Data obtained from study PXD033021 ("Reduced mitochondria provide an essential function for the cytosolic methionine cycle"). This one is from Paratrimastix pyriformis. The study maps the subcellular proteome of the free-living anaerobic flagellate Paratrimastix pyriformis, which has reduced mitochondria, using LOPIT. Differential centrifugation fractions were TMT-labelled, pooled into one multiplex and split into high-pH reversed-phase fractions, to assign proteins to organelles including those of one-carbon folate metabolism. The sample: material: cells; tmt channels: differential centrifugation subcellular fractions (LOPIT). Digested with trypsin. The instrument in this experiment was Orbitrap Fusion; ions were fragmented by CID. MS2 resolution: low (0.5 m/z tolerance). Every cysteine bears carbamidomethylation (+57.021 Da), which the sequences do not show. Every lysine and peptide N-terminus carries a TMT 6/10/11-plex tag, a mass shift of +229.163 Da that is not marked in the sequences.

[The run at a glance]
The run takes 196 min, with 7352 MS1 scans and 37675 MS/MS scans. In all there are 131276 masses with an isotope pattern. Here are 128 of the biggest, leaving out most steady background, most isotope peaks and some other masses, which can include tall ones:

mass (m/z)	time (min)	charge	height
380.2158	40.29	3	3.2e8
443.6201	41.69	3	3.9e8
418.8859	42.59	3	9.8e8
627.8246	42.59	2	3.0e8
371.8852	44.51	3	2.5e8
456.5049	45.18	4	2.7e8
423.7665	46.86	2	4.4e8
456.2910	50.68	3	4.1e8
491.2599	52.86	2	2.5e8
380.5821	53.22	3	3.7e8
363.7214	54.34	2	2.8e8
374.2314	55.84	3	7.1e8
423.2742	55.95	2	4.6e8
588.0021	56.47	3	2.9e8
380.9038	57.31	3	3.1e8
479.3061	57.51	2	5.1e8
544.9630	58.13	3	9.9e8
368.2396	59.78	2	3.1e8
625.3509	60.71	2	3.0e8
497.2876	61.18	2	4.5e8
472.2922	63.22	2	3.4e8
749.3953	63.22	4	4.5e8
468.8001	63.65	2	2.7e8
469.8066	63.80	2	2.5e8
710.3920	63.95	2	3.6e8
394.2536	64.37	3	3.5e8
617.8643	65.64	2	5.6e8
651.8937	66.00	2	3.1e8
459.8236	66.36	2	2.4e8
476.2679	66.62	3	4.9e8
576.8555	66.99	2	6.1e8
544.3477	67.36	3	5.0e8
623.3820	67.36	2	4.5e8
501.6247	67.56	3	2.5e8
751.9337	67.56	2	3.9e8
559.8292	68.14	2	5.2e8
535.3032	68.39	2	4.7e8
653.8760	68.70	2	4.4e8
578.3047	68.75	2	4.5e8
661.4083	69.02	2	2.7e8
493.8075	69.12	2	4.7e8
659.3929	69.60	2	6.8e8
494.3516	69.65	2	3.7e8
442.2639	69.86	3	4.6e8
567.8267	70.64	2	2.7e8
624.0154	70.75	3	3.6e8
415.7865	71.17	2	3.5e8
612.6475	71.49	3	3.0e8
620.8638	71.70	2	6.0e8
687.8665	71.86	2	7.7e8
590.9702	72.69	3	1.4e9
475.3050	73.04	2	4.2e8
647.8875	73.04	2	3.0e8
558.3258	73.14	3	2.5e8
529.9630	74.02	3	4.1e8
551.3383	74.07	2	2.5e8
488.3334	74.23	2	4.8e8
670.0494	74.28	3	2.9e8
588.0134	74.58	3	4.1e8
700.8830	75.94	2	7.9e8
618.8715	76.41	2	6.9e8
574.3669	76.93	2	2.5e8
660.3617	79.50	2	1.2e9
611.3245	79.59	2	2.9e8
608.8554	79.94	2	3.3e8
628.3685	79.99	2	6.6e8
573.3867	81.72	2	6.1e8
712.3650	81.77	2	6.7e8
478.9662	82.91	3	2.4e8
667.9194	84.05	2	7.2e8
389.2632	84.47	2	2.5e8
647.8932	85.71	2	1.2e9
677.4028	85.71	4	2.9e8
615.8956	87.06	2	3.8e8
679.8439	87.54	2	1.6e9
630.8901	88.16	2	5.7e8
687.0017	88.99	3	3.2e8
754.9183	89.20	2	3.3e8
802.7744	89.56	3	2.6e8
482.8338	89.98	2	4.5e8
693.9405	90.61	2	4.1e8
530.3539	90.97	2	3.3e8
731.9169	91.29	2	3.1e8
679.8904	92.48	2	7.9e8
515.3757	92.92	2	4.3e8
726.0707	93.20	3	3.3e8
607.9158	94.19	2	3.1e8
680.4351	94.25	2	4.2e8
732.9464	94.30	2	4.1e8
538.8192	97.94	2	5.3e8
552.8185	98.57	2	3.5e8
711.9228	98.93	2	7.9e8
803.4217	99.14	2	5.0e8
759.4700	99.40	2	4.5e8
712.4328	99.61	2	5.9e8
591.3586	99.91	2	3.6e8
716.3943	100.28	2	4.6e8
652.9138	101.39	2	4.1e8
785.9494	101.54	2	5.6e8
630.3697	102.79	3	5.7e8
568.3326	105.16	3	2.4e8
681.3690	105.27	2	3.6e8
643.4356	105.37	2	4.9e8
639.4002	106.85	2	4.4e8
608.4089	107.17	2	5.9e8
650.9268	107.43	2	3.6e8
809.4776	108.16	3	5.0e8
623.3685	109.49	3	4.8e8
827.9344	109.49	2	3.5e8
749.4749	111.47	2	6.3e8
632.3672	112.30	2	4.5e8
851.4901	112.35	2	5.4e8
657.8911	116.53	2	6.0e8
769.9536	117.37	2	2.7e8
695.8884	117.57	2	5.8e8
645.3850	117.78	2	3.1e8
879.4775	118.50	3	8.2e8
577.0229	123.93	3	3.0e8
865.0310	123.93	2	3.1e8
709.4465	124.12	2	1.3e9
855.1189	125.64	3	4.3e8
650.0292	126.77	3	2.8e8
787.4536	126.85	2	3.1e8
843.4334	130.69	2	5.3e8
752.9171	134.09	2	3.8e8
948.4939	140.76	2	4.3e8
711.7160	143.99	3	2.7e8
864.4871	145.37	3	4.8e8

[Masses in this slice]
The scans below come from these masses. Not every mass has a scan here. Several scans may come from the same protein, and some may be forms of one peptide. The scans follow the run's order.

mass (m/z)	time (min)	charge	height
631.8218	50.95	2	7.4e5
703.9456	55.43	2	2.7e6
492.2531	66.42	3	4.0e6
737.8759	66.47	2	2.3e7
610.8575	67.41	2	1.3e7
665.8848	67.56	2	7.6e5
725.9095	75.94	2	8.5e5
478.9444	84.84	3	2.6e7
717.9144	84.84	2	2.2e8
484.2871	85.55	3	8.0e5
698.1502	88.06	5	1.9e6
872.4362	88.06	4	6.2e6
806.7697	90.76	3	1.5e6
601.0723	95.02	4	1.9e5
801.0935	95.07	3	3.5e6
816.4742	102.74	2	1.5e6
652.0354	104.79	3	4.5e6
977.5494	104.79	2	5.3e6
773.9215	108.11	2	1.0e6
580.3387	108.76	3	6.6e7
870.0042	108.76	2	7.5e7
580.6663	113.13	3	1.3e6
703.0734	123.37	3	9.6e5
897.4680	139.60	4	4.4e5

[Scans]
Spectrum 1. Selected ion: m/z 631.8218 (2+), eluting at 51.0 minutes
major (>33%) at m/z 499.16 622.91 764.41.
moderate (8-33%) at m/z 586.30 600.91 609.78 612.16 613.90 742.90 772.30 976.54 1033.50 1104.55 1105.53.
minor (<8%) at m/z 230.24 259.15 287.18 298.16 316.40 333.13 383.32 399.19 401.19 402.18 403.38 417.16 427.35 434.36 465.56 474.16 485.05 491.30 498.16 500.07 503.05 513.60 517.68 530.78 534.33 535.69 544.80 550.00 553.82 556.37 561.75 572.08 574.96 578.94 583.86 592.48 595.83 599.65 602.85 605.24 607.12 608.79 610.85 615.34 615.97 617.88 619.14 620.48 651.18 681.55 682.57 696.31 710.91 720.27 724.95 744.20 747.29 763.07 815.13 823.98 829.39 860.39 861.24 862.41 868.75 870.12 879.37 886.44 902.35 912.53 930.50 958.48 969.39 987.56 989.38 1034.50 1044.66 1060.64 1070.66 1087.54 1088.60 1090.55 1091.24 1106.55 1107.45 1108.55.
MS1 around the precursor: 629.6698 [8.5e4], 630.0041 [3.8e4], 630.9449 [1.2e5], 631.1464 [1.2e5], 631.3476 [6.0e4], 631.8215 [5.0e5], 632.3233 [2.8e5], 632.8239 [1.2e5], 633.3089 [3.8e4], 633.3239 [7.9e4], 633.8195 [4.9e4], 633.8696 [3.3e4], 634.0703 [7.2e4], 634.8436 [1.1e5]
Candidate: GPDICGTGTR - very high
Annotation:
- 764.41: y_7
- 499.16: b_3
- 622.91: precursor-18(2+)
- 976.54: y_9
- 772.30: b_5
- 612.16: b_4
- 500.07: b_3+i
- 829.39: b_6
- 1088.60: b_9
- 930.50: b_7
- 287.18: b_1
- 987.56: b_8
- 651.18: y_6
- 491.30: y_5
- 474.16: y_5-17
- 862.41: y_8-17

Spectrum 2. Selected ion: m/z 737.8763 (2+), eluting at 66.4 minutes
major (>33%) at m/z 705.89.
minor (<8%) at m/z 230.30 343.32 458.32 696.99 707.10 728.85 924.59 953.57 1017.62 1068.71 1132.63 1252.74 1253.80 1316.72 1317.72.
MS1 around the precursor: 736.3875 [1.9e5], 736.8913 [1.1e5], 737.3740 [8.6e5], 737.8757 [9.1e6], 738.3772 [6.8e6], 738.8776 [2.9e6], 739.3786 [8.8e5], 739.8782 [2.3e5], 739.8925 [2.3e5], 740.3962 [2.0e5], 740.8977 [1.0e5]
Candidate: IDCGGGYM(+15.99)K - high
Annotation:
- 458.32: b_2
- 1017.62: y_7
- 728.85: precursor-18(2+)
- 343.32: b_1

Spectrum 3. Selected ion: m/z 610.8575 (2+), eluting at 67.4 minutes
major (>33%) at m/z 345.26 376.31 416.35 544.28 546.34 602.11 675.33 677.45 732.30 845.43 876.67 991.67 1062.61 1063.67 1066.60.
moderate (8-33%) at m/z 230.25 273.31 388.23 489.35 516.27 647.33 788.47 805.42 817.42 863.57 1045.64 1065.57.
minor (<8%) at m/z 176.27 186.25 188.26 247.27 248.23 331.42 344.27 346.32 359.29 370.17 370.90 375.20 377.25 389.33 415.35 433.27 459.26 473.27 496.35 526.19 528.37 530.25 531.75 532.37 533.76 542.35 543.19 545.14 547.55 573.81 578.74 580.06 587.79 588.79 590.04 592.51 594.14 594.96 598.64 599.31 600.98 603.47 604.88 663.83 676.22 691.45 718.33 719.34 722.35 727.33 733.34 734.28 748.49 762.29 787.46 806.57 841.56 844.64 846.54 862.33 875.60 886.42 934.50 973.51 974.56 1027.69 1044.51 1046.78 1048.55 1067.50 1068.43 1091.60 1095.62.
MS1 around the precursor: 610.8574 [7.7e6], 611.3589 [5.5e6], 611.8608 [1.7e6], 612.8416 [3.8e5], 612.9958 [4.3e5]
Candidate: DAQMGIK - very high
Annotation:
- 602.11: precursor-18(2+)
- 876.67: y_6
- 546.34: y_3
- 376.31: y_1
- 345.26: b_1
- 677.45: y_4
- 544.28: b_3
- 845.43: b_6
- 675.33: b_4
- 732.30: b_5
- 416.35: b_2
- 805.42: y_5
- 489.35: y_2
- 817.42: a_6
- 388.23: a_2
- 788.47: y_5-17
- 647.33: a_4
- 516.27: a_3
- 787.46: y_5-18
- 545.14: b_3+i
- 377.25: y_1+i
- 676.22: b_4+i
- 846.54: b_6+i
- 733.34: b_5+i
- 806.57: y_5+i

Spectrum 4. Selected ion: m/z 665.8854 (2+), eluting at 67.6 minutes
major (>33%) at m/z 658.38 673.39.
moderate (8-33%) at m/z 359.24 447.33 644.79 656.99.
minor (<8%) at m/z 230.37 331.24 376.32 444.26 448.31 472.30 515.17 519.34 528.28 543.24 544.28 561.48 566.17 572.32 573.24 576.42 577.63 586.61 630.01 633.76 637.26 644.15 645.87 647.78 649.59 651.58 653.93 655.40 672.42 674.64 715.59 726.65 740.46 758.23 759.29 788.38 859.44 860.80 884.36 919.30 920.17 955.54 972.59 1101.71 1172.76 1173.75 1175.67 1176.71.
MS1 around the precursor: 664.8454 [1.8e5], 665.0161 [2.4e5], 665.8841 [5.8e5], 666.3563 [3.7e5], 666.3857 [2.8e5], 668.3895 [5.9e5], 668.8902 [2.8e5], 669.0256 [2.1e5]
Candidate: EIADPEAK - very high
Annotation:
- 658.38: b_4
- 673.39: y_4
- 447.33: y_2
- 359.24: b_1
- 656.99: precursor-18(2+)
- 472.30: b_2
- 376.32: y_1
- 859.44: y_6
- 543.24: b_3
- 884.36: b_6
- 788.38: y_5
- 972.59: y_7
- 444.26: a_2
- 544.28: b_3+i
- 331.24: a_1
- 448.31: y_2+i

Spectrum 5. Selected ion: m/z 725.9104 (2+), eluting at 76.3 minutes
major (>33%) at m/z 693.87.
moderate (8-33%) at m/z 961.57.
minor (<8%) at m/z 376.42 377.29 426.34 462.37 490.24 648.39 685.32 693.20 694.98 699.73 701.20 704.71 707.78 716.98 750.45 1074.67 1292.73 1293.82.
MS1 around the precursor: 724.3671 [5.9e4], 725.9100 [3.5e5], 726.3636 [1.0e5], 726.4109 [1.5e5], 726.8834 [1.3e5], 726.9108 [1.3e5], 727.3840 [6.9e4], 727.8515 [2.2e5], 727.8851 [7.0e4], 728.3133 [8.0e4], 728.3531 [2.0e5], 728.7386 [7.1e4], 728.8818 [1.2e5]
Candidate: M(+15.99)IPNPNYK - high
Annotation:
- 961.57: y_6
- 716.98: precursor-18(2+)
- 490.24: b_2
- 377.29: b_1
- 462.37: a_2

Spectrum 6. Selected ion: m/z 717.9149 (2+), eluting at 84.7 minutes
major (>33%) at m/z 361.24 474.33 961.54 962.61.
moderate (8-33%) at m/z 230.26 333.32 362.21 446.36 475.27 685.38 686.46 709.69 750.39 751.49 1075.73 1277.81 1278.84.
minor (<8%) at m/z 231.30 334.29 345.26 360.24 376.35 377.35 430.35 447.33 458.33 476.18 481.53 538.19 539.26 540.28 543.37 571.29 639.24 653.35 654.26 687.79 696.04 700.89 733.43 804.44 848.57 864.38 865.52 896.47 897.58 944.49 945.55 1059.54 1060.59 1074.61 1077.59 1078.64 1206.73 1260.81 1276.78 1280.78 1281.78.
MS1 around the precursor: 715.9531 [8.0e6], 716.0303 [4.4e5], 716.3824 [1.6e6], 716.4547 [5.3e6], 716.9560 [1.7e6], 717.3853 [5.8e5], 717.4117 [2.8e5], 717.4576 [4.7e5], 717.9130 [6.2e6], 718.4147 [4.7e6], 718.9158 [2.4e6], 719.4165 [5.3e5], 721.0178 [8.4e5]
Against scan 5, the neutral mass is about 15.99 Da lighter. Recurring here: that scan's y_6. Shifted by that mass: scan 5's b_1 to 361.24, b_2 to 474.33.
Candidate: MIPNPNYK - very high
Annotation:
- 474.33: b_2
- 961.54: y_6
- 361.24: b_1
- 750.39: y_4
- 709.69: precursor-17(2+)
- 362.21: b_1+i
- 446.36: a_2
- 333.32: a_1
- 685.38: b_4
- 376.35: y_1
- 571.29: b_3
- 1074.61: y_7
- 944.49: y_6-17
- 864.38: y_5
- 377.35: y_1+i
- 1059.54: b_7
- 896.47: b_6
- 543.37: a_3
- 653.35: y_3

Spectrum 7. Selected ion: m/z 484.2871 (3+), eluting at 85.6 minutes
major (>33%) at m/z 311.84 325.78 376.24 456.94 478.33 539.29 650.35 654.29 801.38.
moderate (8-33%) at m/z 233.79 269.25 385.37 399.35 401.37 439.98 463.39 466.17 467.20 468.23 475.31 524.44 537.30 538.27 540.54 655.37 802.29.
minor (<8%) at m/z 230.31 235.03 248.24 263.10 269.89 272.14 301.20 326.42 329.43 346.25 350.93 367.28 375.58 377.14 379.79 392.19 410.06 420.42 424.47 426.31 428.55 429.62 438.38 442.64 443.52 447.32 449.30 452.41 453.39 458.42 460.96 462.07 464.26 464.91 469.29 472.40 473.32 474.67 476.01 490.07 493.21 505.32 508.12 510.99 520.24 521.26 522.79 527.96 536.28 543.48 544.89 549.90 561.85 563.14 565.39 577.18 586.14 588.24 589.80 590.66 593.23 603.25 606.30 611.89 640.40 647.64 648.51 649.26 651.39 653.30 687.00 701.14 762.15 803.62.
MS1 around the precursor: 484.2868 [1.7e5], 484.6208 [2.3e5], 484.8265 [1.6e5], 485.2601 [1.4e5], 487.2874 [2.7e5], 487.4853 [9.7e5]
Candidate: VHAIFN(+0.98)YK - very high
Annotation:
- 456.94: b_6(2+)
- 539.29: y_2
- 376.24: y_1
- 325.78: b_4(2+)
- 654.29: y_3
- 801.38: y_4
- 478.33: precursor-18(3+)
- 650.35: b_4
- 399.35: b_5(2+)
- 269.25: b_3(2+)
- 537.30: b_3
- 401.37: y_4(2+)
- 466.17: b_2
- 802.29: y_4+i
- 233.79: b_2(2+)
- 655.37: y_3+i
- 467.20: b_2+i
- 377.14: y_1+i
- 651.39: b_4+i
- 301.20: a_1

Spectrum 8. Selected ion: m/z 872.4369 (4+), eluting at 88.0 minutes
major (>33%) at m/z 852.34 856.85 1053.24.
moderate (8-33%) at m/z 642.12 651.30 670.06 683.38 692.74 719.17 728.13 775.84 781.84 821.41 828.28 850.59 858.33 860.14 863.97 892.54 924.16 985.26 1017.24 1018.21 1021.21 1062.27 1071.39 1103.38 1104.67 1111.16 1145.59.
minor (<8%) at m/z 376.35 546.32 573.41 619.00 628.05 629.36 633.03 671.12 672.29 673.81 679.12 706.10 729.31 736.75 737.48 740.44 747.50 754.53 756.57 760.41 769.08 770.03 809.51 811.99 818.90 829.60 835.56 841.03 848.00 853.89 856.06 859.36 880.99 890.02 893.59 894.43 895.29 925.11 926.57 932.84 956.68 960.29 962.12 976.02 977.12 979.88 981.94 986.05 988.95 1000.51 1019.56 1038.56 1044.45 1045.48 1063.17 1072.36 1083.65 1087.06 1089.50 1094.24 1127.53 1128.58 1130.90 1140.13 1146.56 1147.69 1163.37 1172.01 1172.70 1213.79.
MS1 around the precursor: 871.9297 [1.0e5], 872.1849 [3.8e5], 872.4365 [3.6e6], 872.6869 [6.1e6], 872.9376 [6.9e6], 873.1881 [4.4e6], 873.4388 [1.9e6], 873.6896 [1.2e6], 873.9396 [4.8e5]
Candidate: GEQQGEWTHTAGEFYGDKDAQM(+15.99)GIK - very high
Annotation:
- 1017.24: y_14(2+)
- 821.41: y_5
- 1103.38: y_16(2+)
- 858.33: b_6
- 892.54: y_6
- 728.13: b_11(2+)
- 642.12: b_9(2+)
- 1062.27: b_17(2+)
- 1145.59: b_8
- 924.16: y_12(2+)
- 850.59: y_11(2+)
- 1146.56: b_8+i
- 1044.45: b_7
- 859.36: b_6+i
- 376.35: y_1
- 546.32: y_3
- 1045.48: b_7+i
- 672.29: b_4
- 893.59: y_6+i

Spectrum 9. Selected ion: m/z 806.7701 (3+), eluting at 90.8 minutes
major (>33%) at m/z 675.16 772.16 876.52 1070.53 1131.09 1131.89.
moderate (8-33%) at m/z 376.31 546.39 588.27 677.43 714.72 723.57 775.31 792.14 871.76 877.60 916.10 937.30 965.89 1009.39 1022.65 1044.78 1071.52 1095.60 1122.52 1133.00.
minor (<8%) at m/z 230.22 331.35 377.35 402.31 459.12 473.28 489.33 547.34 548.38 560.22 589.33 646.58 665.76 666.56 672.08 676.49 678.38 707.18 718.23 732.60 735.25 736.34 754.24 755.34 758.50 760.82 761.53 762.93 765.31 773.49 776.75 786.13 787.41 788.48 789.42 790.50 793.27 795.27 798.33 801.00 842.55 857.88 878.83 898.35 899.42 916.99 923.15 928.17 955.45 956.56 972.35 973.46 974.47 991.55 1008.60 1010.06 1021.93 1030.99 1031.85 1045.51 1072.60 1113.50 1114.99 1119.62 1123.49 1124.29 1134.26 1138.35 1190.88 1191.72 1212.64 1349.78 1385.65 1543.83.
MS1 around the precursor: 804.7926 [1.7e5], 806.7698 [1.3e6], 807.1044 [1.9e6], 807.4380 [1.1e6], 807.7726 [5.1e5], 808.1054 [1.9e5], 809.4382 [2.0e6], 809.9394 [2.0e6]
Relative to scan 3, the neutral mass is about 1197.59 Da heavier. Shared peaks include scan 3's y_1, y_2, y_3, y_4 and y_6.
Candidate: TAGEFYGDKDAQMGIK - very high
Annotation:
- 675.16: y_8(2+)
- 772.16: b_10(2+)
- 876.52: y_6
- 1070.53: b_8
- 1071.52: b_8+i
- 871.76: b_12(2+)
- 376.31: y_1
- 916.10: y_12(2+)
- 937.30: b_13(2+)
- 877.60: y_6+i
- 965.89: b_14(2+)
- 1044.78: y_15(2+)
- 546.39: y_3
- 677.43: y_4
- 1009.39: y_14(2+)
- 714.72: b_9(2+)
- 588.27: b_4
- 723.57: y_9-18(2+)
- 842.55: y_11(2+)
- 788.48: y_5-17
- 1021.93: b_15(2+)
- 331.35: b_1
- 732.60: y_9(2+)
- 991.55: y_7
- 678.38: y_4+i
- 589.33: b_4+i
- 402.31: b_2
- 377.35: y_1+i
- 547.34: y_3+i
- 789.42: y_5-17+i
- 489.33: y_2
- 955.45: b_7

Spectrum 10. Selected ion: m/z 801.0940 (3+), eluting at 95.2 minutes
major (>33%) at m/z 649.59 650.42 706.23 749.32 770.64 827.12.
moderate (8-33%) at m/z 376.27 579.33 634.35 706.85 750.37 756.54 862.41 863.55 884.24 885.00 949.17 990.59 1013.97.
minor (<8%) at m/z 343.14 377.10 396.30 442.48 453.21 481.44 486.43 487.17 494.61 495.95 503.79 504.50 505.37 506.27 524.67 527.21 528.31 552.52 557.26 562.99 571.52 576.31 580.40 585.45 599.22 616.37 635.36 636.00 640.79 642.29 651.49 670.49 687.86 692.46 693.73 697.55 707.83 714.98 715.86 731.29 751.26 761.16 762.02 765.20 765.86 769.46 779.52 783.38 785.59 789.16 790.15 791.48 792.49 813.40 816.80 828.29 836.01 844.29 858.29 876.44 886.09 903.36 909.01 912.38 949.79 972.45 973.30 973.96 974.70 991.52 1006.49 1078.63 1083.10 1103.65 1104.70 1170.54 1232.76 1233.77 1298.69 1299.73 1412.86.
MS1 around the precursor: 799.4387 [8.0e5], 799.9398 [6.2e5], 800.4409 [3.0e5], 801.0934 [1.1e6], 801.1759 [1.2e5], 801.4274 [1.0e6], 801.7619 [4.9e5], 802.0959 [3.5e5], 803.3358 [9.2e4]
Candidate: IVHPDNTYEIQIDEEK - very high
Annotation:
- 770.64: b_11(2+)
- 749.32: y_4
- 649.59: b_9(2+)
- 827.12: b_12(2+)
- 706.23: b_10(2+)
- 1013.97: b_15(2+)
- 862.41: y_5
- 990.59: y_6
- 750.37: y_4+i
- 949.17: b_14(2+)
- 634.35: y_3
- 579.33: b_3
- 376.27: y_1
- 884.24: b_13(2+)
- 991.52: y_6+i
- 505.37: y_2
- 1103.65: y_7
- 1104.70: y_7+i
- 1232.76: y_8
- 580.40: b_3+i
- 506.27: y_2+i
- 1233.77: y_8+i
- 791.48: b_5
- 1298.69: b_9
- 635.36: y_3+i
- 343.14: b_1
- 377.10: y_1+i
- 1006.49: b_7
- 1299.73: b_9+i

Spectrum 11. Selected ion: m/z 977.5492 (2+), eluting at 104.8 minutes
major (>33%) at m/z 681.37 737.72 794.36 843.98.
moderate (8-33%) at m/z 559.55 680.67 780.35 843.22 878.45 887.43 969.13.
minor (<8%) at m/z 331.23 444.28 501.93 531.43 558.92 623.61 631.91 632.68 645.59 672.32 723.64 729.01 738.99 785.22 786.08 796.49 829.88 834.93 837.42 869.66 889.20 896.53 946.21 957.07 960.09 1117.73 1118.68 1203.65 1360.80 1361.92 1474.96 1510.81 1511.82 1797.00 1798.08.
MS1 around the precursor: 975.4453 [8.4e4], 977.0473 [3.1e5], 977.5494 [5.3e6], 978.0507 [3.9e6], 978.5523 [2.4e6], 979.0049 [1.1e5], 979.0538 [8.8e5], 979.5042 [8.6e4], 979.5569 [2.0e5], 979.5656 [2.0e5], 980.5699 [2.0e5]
Candidate: TISNKDQDLIVSY - very high
Annotation:
- 794.36: b_10(2+)
- 843.98: b_11(2+)
- 737.72: b_9(2+)
- 681.37: b_8(2+)
- 887.43: b_12(2+)
- 878.45: b_12-17(2+) or b_12-18(2+)
- 559.55: b_6(2+)
- 1117.73: b_6
- 623.61: b_7(2+)
- 1360.80: b_8
- 1361.92: b_8+i

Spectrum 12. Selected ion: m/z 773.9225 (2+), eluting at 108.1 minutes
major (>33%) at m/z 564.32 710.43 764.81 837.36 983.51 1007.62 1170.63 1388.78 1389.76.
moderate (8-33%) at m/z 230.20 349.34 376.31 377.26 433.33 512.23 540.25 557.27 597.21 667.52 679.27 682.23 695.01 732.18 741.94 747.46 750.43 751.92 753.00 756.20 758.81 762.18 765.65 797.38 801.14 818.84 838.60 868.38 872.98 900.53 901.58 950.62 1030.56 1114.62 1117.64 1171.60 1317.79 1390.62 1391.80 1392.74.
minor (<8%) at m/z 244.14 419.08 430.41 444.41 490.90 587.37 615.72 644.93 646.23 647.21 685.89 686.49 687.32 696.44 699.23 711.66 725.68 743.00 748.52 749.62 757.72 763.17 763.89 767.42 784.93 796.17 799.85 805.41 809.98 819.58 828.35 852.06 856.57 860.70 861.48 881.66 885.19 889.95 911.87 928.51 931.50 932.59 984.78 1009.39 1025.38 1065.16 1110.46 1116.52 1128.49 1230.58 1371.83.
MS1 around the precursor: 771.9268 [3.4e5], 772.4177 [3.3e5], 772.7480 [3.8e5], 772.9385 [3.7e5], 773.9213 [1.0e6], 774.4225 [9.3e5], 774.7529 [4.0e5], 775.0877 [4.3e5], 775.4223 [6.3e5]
Candidate: FYGISADMGK - very high
Annotation:
- 564.32: y_3
- 983.51: b_7
- 1007.62: y_8
- 764.81: precursor-18(2+)
- 710.43: b_4
- 837.36: y_6
- 1170.63: y_9
- 597.21: b_3
- 377.26: b_1
- 540.25: b_2
- 679.27: y_4
- 950.62: y_7
- 376.31: y_1
- 349.34: a_1
- 1114.62: b_8
- 797.38: b_5
- 750.43: y_5
- 433.33: y_2
- 1171.60: b_9
- 512.23: a_2
- 868.38: b_6

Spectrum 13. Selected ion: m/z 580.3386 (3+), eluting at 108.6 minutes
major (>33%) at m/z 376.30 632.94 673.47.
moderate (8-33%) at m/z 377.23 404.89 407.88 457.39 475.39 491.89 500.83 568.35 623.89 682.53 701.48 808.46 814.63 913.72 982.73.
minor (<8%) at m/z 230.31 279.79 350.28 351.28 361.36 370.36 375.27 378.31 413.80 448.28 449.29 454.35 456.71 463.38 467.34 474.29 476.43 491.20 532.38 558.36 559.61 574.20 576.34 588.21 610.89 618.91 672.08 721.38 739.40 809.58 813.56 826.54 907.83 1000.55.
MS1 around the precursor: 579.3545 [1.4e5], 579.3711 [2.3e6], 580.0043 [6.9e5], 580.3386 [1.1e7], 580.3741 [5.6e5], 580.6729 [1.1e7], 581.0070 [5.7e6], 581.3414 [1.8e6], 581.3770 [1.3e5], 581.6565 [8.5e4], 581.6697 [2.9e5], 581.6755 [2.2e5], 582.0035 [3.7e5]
Candidate: DQDLIVSYTVK - very high
Annotation:
- 673.47: b_10-18(2+) or a_4
- 376.30: y_1
- 632.94: b_9(2+)
- 682.53: b_10(2+)
- 475.39: y_2
- 814.63: b_5
- 491.89: b_7-18(2+)
- 457.39: b_6(2+) or y_2-18
- 623.89: b_9-18(2+)
- 982.73: b_7-18
- 500.83: b_7(2+)
- 913.72: b_6
- 407.88: b_5(2+)
- 701.48: b_4
- 404.89: y_5-18(2+)
- 377.23: y_1+i
- 808.46: y_5-18
- 454.35: y_6-18(2+)
- 826.54: y_5
- 721.38: y_4-18
- 739.40: y_4
- 1000.55: b_7
- 476.43: y_2+i
- 463.38: y_6(2+)
- 413.80: y_5(2+)
- 370.36: y_4(2+)
- 558.36: y_3-18
- 809.58: y_5-18+i

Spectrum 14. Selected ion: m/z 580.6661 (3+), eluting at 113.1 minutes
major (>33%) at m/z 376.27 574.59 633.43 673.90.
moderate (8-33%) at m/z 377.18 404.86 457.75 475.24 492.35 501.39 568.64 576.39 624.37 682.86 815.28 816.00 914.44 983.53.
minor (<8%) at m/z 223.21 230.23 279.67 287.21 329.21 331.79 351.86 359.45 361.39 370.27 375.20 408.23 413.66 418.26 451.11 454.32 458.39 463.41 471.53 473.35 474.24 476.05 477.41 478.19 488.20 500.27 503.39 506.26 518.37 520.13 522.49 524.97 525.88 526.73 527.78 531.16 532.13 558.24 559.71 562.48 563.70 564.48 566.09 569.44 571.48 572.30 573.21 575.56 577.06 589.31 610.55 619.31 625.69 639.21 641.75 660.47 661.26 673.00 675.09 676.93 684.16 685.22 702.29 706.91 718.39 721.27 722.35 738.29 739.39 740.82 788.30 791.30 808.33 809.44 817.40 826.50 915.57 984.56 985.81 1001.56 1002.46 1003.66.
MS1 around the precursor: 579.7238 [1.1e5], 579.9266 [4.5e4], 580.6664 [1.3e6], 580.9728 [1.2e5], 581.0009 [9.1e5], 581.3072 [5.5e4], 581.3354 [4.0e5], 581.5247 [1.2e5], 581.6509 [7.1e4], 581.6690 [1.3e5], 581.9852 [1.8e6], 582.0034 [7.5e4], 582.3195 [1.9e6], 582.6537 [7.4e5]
Relative to scan 13, this peptide measures about 0.98 Da heavier. Recurring here: scan 13's b_9(2+), b_10(2+), y_1, y_2, y_4, y_5, y_5(2+) and y_6(2+).
Candidate: DQ(+0.98)DLIVSYTVK - moderate
Annotation:
- 673.90: b_10-18(2+)
- 376.27: y_1
- 633.43: b_9(2+)
- 574.59: precursor-18(3+)
- 475.24: y_2
- 682.86: b_10(2+)
- 492.35: b_7-18(2+)
- 457.75: b_6(2+)
- 624.37: b_9-18(2+)
- 983.53: b_7-18
- 576.39: y_3 or y_8(2+)
- 404.86: y_5-18(2+)
- 501.39: b_7(2+)
- 914.44: b_6
- 377.18: y_1+i
- 815.28: b_5
- 702.29: b_4
- 408.23: b_5(2+)
- 476.05: y_2+i
- 739.39: y_4
- 984.56: b_7-18+i
- 826.50: y_5
- 1001.56: b_7
- 413.66: y_5(2+)
- 915.57: b_6+i
- 1002.46: b_7+i
- 463.41: y_6(2+)

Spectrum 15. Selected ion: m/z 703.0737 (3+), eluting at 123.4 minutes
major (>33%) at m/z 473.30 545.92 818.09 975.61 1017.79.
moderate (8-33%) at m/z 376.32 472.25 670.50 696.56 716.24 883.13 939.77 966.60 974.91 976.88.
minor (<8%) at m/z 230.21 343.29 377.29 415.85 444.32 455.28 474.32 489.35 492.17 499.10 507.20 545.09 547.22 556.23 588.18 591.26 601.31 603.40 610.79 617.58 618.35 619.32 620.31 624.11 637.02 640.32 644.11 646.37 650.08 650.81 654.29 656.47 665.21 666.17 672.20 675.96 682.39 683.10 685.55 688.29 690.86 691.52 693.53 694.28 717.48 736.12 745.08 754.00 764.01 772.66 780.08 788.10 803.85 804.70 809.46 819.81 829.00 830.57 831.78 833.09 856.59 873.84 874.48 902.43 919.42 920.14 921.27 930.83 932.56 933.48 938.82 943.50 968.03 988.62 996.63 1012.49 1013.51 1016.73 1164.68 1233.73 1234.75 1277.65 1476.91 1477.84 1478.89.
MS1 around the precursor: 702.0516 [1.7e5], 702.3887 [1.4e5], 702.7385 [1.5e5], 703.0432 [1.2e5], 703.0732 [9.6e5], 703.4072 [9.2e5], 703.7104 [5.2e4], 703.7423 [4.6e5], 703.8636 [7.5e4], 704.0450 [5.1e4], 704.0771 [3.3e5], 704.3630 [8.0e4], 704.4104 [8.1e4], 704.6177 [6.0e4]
Candidate: LEEDWDFLKPK - very high
Annotation:
- 545.92: y_5(2+)
- 818.09: b_9(2+)
- 473.30: y_2
- 696.56: y_7(2+)
- 716.24: b_4
- 376.32: y_1
- 472.25: b_2
- 883.13: y_10(2+)
- 754.00: y_8(2+)
- 474.32: y_2+i
- 415.85: y_3(2+)
- 830.57: y_3
- 601.31: b_3
- 1277.65: b_8
- 377.29: y_1+i
- 902.43: b_5
- 343.29: b_1

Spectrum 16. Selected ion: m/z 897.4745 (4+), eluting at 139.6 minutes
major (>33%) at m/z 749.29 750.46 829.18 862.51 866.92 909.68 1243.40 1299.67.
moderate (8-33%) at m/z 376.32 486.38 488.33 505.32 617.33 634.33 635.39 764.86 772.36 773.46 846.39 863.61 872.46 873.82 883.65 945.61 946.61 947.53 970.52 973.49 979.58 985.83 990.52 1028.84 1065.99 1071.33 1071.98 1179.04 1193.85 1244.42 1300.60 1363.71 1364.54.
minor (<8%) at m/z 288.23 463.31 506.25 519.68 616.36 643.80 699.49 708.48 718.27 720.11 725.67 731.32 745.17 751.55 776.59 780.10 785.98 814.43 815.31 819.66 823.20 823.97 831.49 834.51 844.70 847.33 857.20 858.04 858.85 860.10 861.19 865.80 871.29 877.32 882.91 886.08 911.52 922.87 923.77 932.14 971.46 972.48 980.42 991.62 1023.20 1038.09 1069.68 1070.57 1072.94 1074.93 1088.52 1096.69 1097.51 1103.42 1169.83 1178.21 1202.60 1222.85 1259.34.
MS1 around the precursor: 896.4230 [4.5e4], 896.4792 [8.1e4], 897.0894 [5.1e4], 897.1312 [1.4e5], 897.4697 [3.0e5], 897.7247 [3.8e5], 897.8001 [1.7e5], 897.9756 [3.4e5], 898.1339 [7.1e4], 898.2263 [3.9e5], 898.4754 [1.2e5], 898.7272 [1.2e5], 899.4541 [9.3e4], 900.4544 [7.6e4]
Relative to scan 10, the neutral mass is about 1185.61 Da heavier. Shared peaks include that scan's y_1, y_2, y_3, y_4, y_5 and y_6.
Candidate: TDQLTHLYTLIVHPDNTYEIQIDEEK - very high
Annotation:
- 829.18: b_19(3+)
- 749.29: y_4
- 862.51: y_5
- 1299.67: b_20(2+)
- 750.46: y_4+i
- 1193.85: y_18(2+)
- 505.32: y_2
- 634.33: y_3
- 376.32: y_1
- 863.61: y_5+i
- 1071.33: b_25(3+)
- 990.52: y_6
- 973.49: y_6-17
- 617.33: y_3-17 or y_8(2+)
- 764.86: b_11(2+)
- 488.33: y_2-17
- 635.39: y_3+i
- 991.62: y_6+i
- 506.25: y_2+i
- 616.36: y_3-18
- 1096.69: b_17(2+)
- 1178.21: b_18(2+)
- 814.43: b_12(2+)

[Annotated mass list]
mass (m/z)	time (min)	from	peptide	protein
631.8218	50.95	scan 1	GPDICGTGTR	Calnexin 1 (A0ABQ8UFE8)
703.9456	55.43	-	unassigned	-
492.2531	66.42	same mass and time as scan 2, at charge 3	IDCGGGYM(+15.99)K	Calnexin 1 (A0ABQ8UFE8)
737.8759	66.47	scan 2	IDCGGGYM(+15.99)K	Calnexin 1 (A0ABQ8UFE8)
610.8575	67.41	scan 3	DAQMGIK	Calnexin 1 (A0ABQ8UFE8)
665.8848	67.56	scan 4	EIADPEAK	Calnexin 1 (A0ABQ8UFE8)
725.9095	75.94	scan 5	M(+15.99)IPNPNYK	Calnexin 1 (A0ABQ8UFE8)
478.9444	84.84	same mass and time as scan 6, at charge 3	MIPNPNYK	Calnexin 1 (A0ABQ8UFE8)
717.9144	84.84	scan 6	MIPNPNYK	Calnexin 1 (A0ABQ8UFE8)
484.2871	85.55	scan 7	VHAIFN(+0.98)YK	Calnexin 1 (A0ABQ8UFE8)
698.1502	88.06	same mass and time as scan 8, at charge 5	GEQQGEWTHTAGEFYGDKDAQM(+15.99)GIK	Calnexin 1 (A0ABQ8UFE8)
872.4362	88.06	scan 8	GEQQGEWTHTAGEFYGDKDAQM(+15.99)GIK	Calnexin 1 (A0ABQ8UFE8)
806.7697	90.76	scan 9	TAGEFYGDKDAQMGIK	Calnexin 1 (A0ABQ8UFE8)
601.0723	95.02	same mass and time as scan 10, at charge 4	IVHPDNTYEIQIDEEK	Calnexin 1 (A0ABQ8UFE8)
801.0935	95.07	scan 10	IVHPDNTYEIQIDEEK	Calnexin 1 (A0ABQ8UFE8)
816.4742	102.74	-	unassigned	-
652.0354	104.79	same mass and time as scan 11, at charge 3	TISNKDQDLIVSY	Calnexin 1 (A0ABQ8UFE8)
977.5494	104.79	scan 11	TISNKDQDLIVSY	Calnexin 1 (A0ABQ8UFE8)
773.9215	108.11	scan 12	FYGISADMGK	Calnexin 1 (A0ABQ8UFE8)
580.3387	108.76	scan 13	DQDLIVSYTVK	Calnexin 1 (A0ABQ8UFE8)
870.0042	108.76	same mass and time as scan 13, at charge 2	DQDLIVSYTVK	Calnexin 1 (A0ABQ8UFE8)
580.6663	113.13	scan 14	DQ(+0.98)DLIVSYTVK (uncertain)	Calnexin 1 (A0ABQ8UFE8), if the peptide is right
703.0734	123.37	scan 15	LEEDWDFLKPK	Calnexin 1 (A0ABQ8UFE8)
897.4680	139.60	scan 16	TDQLTHLYTLIVHPDNTYEIQIDEEK	Calnexin 1 (A0ABQ8UFE8)

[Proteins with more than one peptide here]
- Scans 1, 2, 3, 4, 5, 6, 7, 8, 9, 10, 11, 12, 13, 15 and 16: 14 peptides of Calnexin 1 (PAPYR_8154, A0ABQ8UFE8). These scans cover residues 81-105, 112-137, 142-150, 172-181, 183-190, 204-229, 235-253 and 318-325 of its 877 residues. Scan 14 may belong here too.